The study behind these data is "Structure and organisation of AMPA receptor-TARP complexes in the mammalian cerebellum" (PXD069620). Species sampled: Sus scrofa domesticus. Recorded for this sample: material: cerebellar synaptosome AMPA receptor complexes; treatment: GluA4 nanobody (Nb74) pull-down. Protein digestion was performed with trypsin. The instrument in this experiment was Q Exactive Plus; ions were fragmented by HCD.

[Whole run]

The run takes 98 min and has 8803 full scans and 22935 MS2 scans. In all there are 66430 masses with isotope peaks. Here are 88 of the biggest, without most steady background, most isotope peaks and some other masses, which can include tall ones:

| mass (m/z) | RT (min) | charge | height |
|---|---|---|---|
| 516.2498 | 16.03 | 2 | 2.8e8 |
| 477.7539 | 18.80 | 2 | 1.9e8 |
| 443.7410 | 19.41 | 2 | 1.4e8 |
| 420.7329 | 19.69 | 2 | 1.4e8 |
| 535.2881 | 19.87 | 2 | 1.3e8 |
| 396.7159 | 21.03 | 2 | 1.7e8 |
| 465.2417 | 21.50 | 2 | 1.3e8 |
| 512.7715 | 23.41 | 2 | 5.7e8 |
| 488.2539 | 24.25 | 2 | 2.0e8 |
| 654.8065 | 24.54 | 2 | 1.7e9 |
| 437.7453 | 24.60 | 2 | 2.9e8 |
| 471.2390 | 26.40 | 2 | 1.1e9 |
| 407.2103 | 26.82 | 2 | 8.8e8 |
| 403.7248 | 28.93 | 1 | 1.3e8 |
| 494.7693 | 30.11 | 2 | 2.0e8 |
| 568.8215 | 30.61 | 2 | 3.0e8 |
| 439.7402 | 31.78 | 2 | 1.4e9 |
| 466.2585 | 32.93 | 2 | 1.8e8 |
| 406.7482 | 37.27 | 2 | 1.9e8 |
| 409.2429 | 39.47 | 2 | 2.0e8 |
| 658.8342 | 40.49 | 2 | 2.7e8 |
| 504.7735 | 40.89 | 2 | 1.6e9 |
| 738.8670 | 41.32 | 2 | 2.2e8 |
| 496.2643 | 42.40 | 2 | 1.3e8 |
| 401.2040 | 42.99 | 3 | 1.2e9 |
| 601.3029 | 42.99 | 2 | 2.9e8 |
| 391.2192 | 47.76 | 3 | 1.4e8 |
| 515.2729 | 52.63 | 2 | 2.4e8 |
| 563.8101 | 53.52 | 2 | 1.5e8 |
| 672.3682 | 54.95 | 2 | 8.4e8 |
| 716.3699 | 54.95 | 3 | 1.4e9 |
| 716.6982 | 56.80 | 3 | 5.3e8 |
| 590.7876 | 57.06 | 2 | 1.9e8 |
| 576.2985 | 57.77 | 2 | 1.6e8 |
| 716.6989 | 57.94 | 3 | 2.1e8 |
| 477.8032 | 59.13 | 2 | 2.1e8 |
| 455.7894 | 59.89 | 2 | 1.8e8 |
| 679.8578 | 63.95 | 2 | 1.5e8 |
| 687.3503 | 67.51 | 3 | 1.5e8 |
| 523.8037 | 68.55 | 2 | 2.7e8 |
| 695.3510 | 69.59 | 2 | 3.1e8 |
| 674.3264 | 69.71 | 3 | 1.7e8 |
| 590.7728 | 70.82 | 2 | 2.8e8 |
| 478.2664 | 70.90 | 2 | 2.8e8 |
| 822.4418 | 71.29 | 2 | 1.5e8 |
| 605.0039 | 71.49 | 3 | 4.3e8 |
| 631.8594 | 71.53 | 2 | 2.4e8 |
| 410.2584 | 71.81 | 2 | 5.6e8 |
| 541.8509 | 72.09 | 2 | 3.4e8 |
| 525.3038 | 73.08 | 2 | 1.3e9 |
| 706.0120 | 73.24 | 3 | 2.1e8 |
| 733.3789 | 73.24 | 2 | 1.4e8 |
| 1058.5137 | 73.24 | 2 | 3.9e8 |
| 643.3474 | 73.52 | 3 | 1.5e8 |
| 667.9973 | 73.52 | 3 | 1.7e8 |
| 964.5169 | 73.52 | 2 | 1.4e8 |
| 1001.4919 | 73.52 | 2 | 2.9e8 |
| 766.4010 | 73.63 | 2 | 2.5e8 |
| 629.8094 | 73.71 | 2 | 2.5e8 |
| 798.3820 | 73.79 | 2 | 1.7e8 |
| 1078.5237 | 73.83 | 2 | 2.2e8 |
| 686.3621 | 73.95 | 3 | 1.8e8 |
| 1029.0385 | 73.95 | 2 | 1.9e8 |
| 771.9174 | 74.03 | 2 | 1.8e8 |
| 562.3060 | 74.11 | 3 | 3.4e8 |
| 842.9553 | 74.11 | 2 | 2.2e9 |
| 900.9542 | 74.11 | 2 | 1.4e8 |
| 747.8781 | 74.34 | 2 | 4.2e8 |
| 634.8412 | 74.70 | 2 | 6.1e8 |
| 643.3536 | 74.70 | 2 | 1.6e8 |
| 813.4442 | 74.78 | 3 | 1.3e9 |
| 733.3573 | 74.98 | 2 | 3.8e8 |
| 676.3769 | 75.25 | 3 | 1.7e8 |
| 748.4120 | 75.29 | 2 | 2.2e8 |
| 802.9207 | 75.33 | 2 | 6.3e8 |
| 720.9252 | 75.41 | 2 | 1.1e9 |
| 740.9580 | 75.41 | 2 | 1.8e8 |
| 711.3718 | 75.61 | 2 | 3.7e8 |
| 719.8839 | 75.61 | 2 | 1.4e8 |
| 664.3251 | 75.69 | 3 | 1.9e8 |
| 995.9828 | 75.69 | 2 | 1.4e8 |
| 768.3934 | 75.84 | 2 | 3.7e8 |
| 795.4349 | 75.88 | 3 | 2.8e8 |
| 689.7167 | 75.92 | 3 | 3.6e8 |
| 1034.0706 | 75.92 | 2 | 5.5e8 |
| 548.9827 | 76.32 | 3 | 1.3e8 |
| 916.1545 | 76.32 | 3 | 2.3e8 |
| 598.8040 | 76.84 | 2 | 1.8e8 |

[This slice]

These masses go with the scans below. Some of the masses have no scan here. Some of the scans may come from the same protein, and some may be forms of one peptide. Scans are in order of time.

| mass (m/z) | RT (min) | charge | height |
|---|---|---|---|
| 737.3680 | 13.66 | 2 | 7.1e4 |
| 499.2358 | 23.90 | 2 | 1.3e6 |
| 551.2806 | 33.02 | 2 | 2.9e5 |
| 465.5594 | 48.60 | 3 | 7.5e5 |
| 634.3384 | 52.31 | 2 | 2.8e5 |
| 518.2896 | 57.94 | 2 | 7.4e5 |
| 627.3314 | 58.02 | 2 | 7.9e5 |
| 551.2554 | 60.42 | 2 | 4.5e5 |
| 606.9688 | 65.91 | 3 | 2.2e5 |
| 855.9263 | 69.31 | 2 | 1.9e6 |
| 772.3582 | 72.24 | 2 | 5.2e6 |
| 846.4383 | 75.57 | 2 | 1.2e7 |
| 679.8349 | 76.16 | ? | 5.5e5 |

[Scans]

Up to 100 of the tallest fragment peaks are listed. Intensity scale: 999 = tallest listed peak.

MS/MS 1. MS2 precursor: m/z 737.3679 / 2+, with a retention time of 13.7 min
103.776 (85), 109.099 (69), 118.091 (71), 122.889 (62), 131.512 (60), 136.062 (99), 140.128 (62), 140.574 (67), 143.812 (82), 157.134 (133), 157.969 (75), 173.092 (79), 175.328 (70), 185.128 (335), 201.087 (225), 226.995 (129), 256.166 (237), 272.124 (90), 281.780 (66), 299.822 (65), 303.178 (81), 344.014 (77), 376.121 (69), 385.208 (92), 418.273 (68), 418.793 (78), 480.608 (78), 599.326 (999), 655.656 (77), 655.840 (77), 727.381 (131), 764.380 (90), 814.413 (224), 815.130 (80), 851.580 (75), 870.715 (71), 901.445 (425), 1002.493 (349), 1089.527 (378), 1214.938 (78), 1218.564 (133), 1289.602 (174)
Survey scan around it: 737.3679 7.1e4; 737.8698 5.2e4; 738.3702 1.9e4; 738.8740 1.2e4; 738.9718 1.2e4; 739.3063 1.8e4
Ranked matches:
1) LAAESTSSQPAQQR	very high
From: Dystrobrevin alpha (DTNA, A0A8D0QKB7)
What each peak is:
y5 599.33
y8 901.45
y10 1089.53
y9 1002.49
b2 185.13
b3 256.17
int. AE 201.09
y7 814.41
y12 1289.60
y11 1218.56
a2 157.13
y6 727.38
b4 385.21
int. AAE 272.12
y2 303.18
int. AE-CO 173.09

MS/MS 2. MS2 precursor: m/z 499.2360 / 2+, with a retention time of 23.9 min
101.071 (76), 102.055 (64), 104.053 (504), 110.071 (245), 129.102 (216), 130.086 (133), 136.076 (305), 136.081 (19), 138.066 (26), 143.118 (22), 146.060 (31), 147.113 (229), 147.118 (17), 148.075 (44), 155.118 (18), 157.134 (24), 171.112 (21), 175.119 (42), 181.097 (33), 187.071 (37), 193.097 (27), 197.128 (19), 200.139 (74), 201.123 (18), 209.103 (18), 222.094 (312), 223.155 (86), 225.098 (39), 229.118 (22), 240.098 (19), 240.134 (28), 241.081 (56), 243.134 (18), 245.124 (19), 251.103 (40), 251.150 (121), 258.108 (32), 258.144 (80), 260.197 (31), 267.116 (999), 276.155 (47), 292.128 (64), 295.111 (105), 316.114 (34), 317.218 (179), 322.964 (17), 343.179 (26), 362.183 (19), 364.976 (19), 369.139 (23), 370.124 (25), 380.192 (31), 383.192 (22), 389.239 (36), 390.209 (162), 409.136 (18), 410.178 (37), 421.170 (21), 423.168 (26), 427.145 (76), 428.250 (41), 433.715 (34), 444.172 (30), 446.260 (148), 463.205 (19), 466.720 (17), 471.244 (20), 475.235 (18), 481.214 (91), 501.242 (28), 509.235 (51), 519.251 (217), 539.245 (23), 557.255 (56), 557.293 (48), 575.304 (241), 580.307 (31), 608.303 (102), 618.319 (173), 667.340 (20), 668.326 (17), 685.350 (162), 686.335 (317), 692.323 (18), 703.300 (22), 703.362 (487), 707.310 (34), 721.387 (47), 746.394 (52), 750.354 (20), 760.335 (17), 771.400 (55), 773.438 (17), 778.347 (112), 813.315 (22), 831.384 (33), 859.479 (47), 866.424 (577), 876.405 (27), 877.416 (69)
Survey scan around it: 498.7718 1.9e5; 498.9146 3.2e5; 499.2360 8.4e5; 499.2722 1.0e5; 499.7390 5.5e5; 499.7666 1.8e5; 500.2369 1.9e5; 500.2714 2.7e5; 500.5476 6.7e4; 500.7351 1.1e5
Ranked matches:
1) MYQEEGLK	very high
From: Solute carrier family 25 member 3 (SLC25A3, A0A287BGP7)
What each peak is:
a2 267.12
y7 866.42
immonium M 104.05
y6 703.36
y6-NH3 686.34
immonium Y 136.08
y5 575.30
y1 147.11
y1-H2O 129.10
y3 317.22
y6-H2O 685.35
y4 446.26
y1-NH3 130.09
b2 295.11
immonium Q 101.07
int. YQ 292.13
immonium E 102.06
y5-H2O 557.29
y4-H2O 428.25
int. EG 187.07
int. EEG 316.11
y7²⁺ 433.72
int. QE 258.11
y2 260.20
int. QEEG 444.17
y6-H2O²⁺ 343.18
b3 423.17
int. GL-CO 143.12
int. GL 171.11
int. YQE 421.17
int. QE-H2O 240.10

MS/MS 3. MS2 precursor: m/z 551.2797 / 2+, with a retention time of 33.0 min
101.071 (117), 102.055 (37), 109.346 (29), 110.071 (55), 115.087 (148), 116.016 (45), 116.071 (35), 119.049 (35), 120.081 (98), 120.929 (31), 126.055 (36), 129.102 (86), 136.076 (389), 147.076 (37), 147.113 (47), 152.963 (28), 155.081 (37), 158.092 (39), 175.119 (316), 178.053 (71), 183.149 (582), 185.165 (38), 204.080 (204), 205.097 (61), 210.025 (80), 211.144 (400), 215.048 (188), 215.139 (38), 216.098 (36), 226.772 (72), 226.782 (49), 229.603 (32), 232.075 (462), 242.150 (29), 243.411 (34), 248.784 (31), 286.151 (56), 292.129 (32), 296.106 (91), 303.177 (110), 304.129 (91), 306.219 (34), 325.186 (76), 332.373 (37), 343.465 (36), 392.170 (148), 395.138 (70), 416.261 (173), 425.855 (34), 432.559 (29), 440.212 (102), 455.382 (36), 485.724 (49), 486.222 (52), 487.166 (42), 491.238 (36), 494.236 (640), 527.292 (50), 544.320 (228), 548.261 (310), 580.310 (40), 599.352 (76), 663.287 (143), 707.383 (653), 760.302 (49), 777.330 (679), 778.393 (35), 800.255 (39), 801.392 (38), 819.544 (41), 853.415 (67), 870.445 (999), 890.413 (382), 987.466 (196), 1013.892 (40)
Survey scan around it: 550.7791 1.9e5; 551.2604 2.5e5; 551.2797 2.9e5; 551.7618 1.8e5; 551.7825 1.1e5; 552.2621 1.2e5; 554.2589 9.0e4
Ranked matches:
1) IPLNDGVGC(+57.02)R picked at isotope +1	very high
From: Endoplasmic reticulum-Golgi intermediate compartment protein (A0A8D0PUX6)
What each peak is:
y7 777.33
y9²⁺ 494.24
a2 183.15
b2 211.14
y8 890.41
y1 175.12
y5 548.26
y9 987.47
y3 392.17
y6 663.29
int. PLND 440.21
int. PLN 325.19
y9-NH3²⁺ 13C 486.22
y7-NH3 760.30
y9-NH3²⁺ 485.72
y1-NH3 158.09
y4 491.24
b3-H2O 306.22

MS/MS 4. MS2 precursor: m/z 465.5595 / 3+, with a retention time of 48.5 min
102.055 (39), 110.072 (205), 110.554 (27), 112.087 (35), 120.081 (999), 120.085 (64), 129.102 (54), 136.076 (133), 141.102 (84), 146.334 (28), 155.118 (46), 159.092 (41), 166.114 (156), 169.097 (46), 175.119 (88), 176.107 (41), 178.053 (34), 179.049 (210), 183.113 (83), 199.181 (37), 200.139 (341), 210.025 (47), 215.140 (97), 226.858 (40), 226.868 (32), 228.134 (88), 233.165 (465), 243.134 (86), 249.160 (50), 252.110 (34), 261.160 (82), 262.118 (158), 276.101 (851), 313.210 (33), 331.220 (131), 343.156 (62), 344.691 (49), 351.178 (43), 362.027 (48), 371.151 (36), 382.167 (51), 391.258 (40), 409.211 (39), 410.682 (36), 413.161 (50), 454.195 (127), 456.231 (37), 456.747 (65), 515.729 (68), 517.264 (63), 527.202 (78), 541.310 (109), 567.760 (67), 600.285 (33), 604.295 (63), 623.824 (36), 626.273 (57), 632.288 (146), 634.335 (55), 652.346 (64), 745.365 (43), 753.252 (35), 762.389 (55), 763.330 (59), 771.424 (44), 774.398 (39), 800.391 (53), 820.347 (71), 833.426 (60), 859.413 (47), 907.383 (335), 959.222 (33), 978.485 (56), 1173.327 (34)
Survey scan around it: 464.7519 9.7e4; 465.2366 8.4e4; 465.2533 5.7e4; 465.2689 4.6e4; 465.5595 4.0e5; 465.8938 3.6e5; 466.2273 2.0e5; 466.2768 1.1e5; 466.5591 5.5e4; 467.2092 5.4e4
Ranked matches:
1) LFNISGHVNHPC(+57.02)	very high
From: NADH dehydrogenase [ubiquinone] flavoprotein 1, mitochondrial (NDUFV1, A0A8D1GLK1)
What each peak is:
immonium F 120.08
y2 276.10
a2 233.17
int. NI-CO 200.14
y8 907.38
y1 179.05
immonium H 110.07
int. FN 262.12
y11-H2O²⁺ 632.29
y8²⁺ 454.20
int. NI 228.13
b2 261.16
y4 527.20
y7 820.35
y10²⁺ 567.76
y6 763.33
y5 626.27
y6²⁺ 382.17
y3 413.16
int. HVN 351.18
y7²⁺ 410.68
int. NH 252.11

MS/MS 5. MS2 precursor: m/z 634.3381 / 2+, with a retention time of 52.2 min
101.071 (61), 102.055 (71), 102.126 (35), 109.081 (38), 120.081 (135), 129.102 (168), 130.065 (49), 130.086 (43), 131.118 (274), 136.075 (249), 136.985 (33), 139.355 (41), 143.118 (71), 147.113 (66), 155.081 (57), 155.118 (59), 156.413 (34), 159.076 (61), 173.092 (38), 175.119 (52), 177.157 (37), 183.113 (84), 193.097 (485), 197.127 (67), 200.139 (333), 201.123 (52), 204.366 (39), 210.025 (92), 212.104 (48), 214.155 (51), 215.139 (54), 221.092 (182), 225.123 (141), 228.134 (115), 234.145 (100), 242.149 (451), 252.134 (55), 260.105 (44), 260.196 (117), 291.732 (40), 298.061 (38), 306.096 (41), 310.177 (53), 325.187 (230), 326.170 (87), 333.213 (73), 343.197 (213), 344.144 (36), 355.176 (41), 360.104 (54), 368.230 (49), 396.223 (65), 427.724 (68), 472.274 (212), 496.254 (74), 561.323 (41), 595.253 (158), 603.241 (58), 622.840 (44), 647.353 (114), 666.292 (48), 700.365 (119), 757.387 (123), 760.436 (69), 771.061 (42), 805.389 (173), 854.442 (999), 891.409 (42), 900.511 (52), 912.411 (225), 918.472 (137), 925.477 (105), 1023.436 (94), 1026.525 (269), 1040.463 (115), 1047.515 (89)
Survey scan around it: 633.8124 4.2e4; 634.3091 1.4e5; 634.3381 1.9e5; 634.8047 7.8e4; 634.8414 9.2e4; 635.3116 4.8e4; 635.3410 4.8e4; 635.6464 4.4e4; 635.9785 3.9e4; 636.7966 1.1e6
Ranked matches:
1) LQTAPGPMPDLK	very high
From: Microtubule-associated protein (MAPT, A0A286ZJ75)
What each peak is:
y8 854.44
b2 242.15
y10 1026.53
b3-H2O 325.19
b3 343.20
y4 472.27
y1-H2O 129.10
int. PGPMPD 595.25
b2-NH3 225.12
y7 757.39
y6 700.37
y2 260.20
b7-H2O 647.35
y9 925.48
b3-NH3 326.17
y8²⁺ 427.72
y1 147.11
b4-H2O 396.22
immonium Q 101.07
int. PG 155.08
int. PGP 252.13
a2 214.16
y1-NH3 130.09
int. TA 173.09

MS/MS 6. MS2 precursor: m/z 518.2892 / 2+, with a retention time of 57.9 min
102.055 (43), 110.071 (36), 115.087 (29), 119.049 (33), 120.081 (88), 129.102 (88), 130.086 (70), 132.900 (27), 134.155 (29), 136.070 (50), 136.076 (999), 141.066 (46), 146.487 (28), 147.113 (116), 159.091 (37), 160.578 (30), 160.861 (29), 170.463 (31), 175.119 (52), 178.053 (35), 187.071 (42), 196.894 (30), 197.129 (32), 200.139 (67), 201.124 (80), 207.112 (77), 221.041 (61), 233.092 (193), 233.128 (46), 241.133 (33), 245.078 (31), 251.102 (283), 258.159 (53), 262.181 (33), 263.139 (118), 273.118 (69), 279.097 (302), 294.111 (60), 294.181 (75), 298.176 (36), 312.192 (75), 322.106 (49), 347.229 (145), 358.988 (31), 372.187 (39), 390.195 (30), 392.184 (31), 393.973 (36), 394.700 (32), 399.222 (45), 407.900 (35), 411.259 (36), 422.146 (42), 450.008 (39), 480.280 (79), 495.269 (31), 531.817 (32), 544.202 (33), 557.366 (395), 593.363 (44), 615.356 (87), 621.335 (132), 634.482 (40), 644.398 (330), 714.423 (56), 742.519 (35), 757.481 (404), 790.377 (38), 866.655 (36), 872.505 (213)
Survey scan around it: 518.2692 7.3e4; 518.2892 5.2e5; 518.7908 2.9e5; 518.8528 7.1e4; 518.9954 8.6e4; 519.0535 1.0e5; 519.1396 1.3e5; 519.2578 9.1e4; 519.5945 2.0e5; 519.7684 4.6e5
Ranked matches:
1) YDLSPITVK	very high
From: Endoplasmic reticulum-Golgi intermediate compartment protein (A0A8D0PUX6)
What each peak is:
immonium Y 136.08
y7 757.48
y5 557.37
y6 644.40
b2 279.10
a2 251.10
y8 872.51
y3 347.23
y1 147.11
y1-H2O 129.10
int. LS 201.12
int. PIT-H2O 294.18
int. PIT 312.19
y1-NH3 130.09
int. SPIT 399.22
int. LSP 298.18
int. LSPI 411.26
b3 392.18

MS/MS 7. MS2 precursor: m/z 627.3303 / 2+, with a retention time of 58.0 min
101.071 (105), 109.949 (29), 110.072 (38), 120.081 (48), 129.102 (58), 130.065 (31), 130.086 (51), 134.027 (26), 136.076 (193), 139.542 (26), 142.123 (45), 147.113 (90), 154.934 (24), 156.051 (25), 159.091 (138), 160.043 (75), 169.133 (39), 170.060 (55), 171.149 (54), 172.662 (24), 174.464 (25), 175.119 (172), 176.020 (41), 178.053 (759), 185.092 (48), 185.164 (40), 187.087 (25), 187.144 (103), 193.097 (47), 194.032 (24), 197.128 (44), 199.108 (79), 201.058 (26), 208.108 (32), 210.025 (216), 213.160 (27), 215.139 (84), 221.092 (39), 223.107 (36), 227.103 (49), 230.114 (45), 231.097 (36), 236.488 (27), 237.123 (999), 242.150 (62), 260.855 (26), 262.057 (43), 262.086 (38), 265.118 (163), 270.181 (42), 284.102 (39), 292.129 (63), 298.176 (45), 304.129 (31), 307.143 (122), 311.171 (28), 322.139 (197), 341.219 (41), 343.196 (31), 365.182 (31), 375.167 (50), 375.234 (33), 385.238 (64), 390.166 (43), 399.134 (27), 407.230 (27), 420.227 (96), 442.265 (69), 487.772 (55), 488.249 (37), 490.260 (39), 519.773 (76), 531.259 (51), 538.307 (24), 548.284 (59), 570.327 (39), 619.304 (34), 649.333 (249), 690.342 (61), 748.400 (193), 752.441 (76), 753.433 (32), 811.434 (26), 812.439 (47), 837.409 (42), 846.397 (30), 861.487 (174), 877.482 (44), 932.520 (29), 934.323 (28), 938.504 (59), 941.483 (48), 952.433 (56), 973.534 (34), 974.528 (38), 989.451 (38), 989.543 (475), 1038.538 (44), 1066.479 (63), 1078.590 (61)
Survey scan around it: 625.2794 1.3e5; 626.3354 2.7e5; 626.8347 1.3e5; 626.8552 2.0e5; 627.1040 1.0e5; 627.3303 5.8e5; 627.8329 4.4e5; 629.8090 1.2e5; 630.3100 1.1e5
Ranked matches:
1) TYGALVTQLC(+57.02)K	very high
From: Trafficking protein particle complex subunit (TRAPPC3, A0A4X1VYV4)
What each peak is:
a2 237.12
y9 989.54
y5 649.33
b3 322.14
y6 748.40
immonium Y 136.08
y7 861.49
b2 265.12
y2 307.14
immonium Q 101.07
y3 420.23
y1 147.11
int. LVTQ 442.27
int. YGA 292.13
int. QL 242.15
y4 548.28
y1-H2O 129.10
y4-NH3 531.26
y1-NH3 130.09
b4-H2O 375.17
int. YG-CO 193.10
int. TQ 230.11
int. GALV 341.22
int. LV-CO 185.16
int. YG 221.09
b5-H2O 488.25
b3-H2O 304.13
int. TQL 343.20
y8 932.52
int. LV 213.16

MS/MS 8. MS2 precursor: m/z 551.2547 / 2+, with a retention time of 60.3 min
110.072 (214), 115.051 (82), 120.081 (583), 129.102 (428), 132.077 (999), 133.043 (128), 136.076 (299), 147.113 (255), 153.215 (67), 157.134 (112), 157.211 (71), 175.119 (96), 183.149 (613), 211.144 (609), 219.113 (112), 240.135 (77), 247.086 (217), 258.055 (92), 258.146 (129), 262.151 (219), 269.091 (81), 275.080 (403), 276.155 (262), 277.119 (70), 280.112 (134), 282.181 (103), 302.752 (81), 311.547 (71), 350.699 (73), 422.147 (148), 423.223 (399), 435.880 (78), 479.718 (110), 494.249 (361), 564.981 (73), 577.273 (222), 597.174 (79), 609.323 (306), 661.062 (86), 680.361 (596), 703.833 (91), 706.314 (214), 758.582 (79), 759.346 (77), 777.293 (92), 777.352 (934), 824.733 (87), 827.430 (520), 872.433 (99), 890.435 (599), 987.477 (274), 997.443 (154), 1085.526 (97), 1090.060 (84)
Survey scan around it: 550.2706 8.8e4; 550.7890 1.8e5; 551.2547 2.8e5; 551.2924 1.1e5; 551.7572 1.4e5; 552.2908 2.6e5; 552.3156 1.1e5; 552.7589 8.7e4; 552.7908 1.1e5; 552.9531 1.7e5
Ranked matches:
1) NC(+57.02)FASVFEK	very high
From: Arp2/3 complex 34 kDa subunit (ARPC2, A0A4X1UM70)
What each peak is:
y6 680.36
immonium F 120.08
y7 827.43
y1-H2O 129.10
b2 275.08
y3 423.22
y5 609.32
y2 276.16
y1 147.11
a2 247.09
b3 422.15
y2-H2O 258.15
immonium C(cam) 133.04
b2-NH3 258.06

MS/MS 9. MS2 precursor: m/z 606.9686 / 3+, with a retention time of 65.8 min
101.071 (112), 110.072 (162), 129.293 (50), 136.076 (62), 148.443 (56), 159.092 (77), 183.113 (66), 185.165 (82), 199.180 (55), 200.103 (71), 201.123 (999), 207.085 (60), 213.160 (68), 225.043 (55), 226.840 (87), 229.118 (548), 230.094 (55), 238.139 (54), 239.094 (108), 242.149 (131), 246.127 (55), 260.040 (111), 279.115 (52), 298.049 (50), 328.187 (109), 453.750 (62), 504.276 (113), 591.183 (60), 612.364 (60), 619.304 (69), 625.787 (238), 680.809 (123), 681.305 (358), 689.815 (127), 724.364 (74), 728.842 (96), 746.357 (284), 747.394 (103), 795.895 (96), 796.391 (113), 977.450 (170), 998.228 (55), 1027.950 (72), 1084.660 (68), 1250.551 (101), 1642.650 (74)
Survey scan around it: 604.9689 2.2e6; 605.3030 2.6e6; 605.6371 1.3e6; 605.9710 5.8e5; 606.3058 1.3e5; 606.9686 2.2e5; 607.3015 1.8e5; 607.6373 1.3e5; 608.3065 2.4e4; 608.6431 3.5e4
Ranked matches:
1) DLVLQC(+57.02)LDDKDESIR	very high
From: AP-3 complex subunit delta-1 (AP3D1, A0A8D1QL62)
What each peak is:
a2 201.12
b2 229.12
y11-NH3²⁺ 681.31
y12²⁺ 746.36
y10²⁺ 625.79
y8 977.45
int. LQ 242.15
y11²⁺ 689.82
y11-H2O²⁺ 680.81
y4 504.28
y13²⁺ 13C 796.39
immonium Q 101.07
b3 328.19
y6 747.39
y13²⁺ 795.90
int. LV-CO 185.17
y5 619.30
int. LV 213.16

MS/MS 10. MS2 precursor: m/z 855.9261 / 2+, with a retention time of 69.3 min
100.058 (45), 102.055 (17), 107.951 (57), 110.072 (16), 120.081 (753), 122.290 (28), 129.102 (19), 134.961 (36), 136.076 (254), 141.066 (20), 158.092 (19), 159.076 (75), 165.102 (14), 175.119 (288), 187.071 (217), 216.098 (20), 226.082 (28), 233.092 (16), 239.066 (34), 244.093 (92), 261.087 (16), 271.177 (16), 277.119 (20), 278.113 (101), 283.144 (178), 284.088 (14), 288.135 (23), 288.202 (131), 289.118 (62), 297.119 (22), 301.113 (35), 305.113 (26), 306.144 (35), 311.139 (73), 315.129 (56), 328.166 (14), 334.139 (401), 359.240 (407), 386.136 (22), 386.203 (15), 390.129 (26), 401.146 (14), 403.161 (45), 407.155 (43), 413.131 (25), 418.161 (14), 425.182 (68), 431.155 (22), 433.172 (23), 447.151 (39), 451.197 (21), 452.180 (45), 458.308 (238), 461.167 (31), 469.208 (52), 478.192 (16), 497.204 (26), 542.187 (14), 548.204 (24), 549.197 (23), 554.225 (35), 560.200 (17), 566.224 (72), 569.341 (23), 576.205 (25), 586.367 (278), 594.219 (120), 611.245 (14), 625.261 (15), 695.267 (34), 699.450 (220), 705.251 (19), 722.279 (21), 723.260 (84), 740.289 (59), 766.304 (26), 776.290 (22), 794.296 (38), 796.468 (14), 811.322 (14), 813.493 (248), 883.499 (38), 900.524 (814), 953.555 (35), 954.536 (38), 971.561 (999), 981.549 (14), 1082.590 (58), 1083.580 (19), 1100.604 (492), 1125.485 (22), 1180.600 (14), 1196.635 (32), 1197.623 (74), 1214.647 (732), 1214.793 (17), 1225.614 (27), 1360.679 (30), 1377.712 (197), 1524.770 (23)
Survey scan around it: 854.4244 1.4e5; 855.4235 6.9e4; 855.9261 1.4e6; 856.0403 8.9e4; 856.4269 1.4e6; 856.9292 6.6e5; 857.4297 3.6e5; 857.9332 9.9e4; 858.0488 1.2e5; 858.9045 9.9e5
Ranked matches:
1) GEFYNEASNLQVAIR	very high
From: NADH dehydrogenase [ubiquinone] flavoprotein 1, mitochondrial (NDUFV1, A0A8D1GLK1)
What each peak is:
y9 971.56
y8 900.52
immonium F 120.08
y11 1214.65
y10 1100.60
y3 359.24
b3 334.14
y1 175.12
y5 586.37
immonium Y 136.08
y7 813.49
y4 458.31
y6 699.45
b2 187.07
y12 1377.71
int. FY-CO 283.14
y2 288.20
b5-NH3 594.22
int. YN 278.11
int. NE 244.09
b6-NH3 723.26
a2 159.08
y11-NH3 1197.62
int. FY 311.14
int. FYN 425.18
b6 740.29
y10-H2O 1082.59
int. NEA 315.13
a4 469.21
int. YNE 407.16
y8-NH3 883.50
b7-NH3 794.30
y9-NH3 954.54
y9-H2O 953.56
a3 306.14
int. EFYN 554.23
y11-H2O 1196.64
y12-NH3 1360.68
int. NE-H2O 226.08
b4 497.20
y5-NH3 569.34
y13 1524.77
b10 1125.49
int. NEA-H2O 297.12
b6-H2O 722.28
int. EF 277.12
int. NE-CO 216.10
y10-NH3 1083.58
y1-NH3 158.09
immonium E 102.06
y2-NH3 271.18
int. YNEA 478.19
int. ASNL 386.20
b5 611.25
y7-NH3 796.47
b7 811.32

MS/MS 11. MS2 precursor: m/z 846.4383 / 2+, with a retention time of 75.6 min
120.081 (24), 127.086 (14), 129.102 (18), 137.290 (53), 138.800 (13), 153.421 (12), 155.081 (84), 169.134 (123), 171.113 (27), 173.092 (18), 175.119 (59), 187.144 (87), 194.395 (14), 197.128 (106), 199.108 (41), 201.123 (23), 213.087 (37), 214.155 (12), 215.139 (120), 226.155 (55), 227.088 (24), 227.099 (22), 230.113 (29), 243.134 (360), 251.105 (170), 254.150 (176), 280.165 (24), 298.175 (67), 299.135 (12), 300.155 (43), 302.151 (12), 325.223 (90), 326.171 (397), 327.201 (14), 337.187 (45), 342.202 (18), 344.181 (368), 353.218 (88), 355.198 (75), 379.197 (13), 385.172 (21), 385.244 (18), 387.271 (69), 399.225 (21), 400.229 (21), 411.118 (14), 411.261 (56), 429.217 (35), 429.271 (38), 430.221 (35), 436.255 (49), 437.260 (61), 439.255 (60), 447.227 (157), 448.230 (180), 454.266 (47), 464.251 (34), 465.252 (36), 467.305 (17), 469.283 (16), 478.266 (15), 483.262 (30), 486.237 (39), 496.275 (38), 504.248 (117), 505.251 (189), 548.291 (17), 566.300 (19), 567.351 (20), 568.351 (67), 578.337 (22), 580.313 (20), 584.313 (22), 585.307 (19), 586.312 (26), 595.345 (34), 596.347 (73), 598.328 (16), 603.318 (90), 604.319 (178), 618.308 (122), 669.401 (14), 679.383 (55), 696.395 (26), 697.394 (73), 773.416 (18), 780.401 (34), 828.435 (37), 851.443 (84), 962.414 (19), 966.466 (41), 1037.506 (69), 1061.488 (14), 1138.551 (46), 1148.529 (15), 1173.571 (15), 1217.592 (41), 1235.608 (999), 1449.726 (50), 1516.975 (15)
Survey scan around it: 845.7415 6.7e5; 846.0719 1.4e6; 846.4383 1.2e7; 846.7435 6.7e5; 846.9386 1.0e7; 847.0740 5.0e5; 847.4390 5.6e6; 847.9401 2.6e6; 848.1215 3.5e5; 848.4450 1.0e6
Ranked matches:
1) IETIPTADAFMDLVR	very high
From: Amino acid transporter (SLC1A6, A0A4X1UYC0)
What each peak is:
y11 1235.61
b3-H2O 326.17
b3 344.18
b2 243.13
y11²⁺ 618.31
a2 215.14
int. TA-H2O 155.08
y7 851.44
y3 387.27
y9 1037.51
b4-H2O 439.26
y1 175.12
y13 1449.73
y10 1138.55
int. PT 199.11
y11-H2O 1217.59
y8 966.47
y6 780.40
int. PT-CO 171.11
immonium F 120.08
int. PTAD 385.17
int. TA 173.09

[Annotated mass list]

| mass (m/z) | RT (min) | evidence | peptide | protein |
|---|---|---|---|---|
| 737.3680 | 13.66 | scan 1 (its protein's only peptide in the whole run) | LAAESTSSQPAQQR | DTNA (rests on one peptide) |
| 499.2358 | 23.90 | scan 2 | MYQEEGLK | SLC25A3 |
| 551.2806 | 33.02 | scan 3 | IPLNDGVGC(+57.02)R picked at isotope +1 | Endoplasmic reticulum-Golgi intermediate compartment protein (A0A8D0PUX6) |
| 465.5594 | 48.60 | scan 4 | LFNISGHVNHPC(+57.02) | NDUFV1 |
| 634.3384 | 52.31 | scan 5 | LQTAPGPMPDLK | MAPT |
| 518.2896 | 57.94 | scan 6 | YDLSPITVK | Endoplasmic reticulum-Golgi intermediate compartment protein (A0A8D0PUX6) |
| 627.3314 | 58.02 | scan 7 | TYGALVTQLC(+57.02)K | TRAPPC3 |
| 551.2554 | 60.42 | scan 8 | NC(+57.02)FASVFEK | ARPC2 |
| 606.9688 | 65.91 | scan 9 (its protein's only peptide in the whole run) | DLVLQC(+57.02)LDDKDESIR | AP3D1 (rests on one peptide) |
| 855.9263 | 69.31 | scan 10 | GEFYNEASNLQVAIR | NDUFV1 |
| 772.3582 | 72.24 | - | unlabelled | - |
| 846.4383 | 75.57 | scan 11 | IETIPTADAFMDLVR | SLC1A6 |
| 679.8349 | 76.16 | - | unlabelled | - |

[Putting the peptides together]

- Scans 3 and 6: 2 peptides of Endoplasmic reticulum-Golgi intermediate compartment protein (A0A8D0PUX6). These scans cover residues 130-139 and 256-264 of its 313 residues.
- Scans 4 and 10: 2 peptides of NADH dehydrogenase [ubiquinone] flavoprotein 1, mitochondrial (NDUFV1, A0A8D1GLK1). These scans cover residues 160-174 and 275-286 of its 464 residues.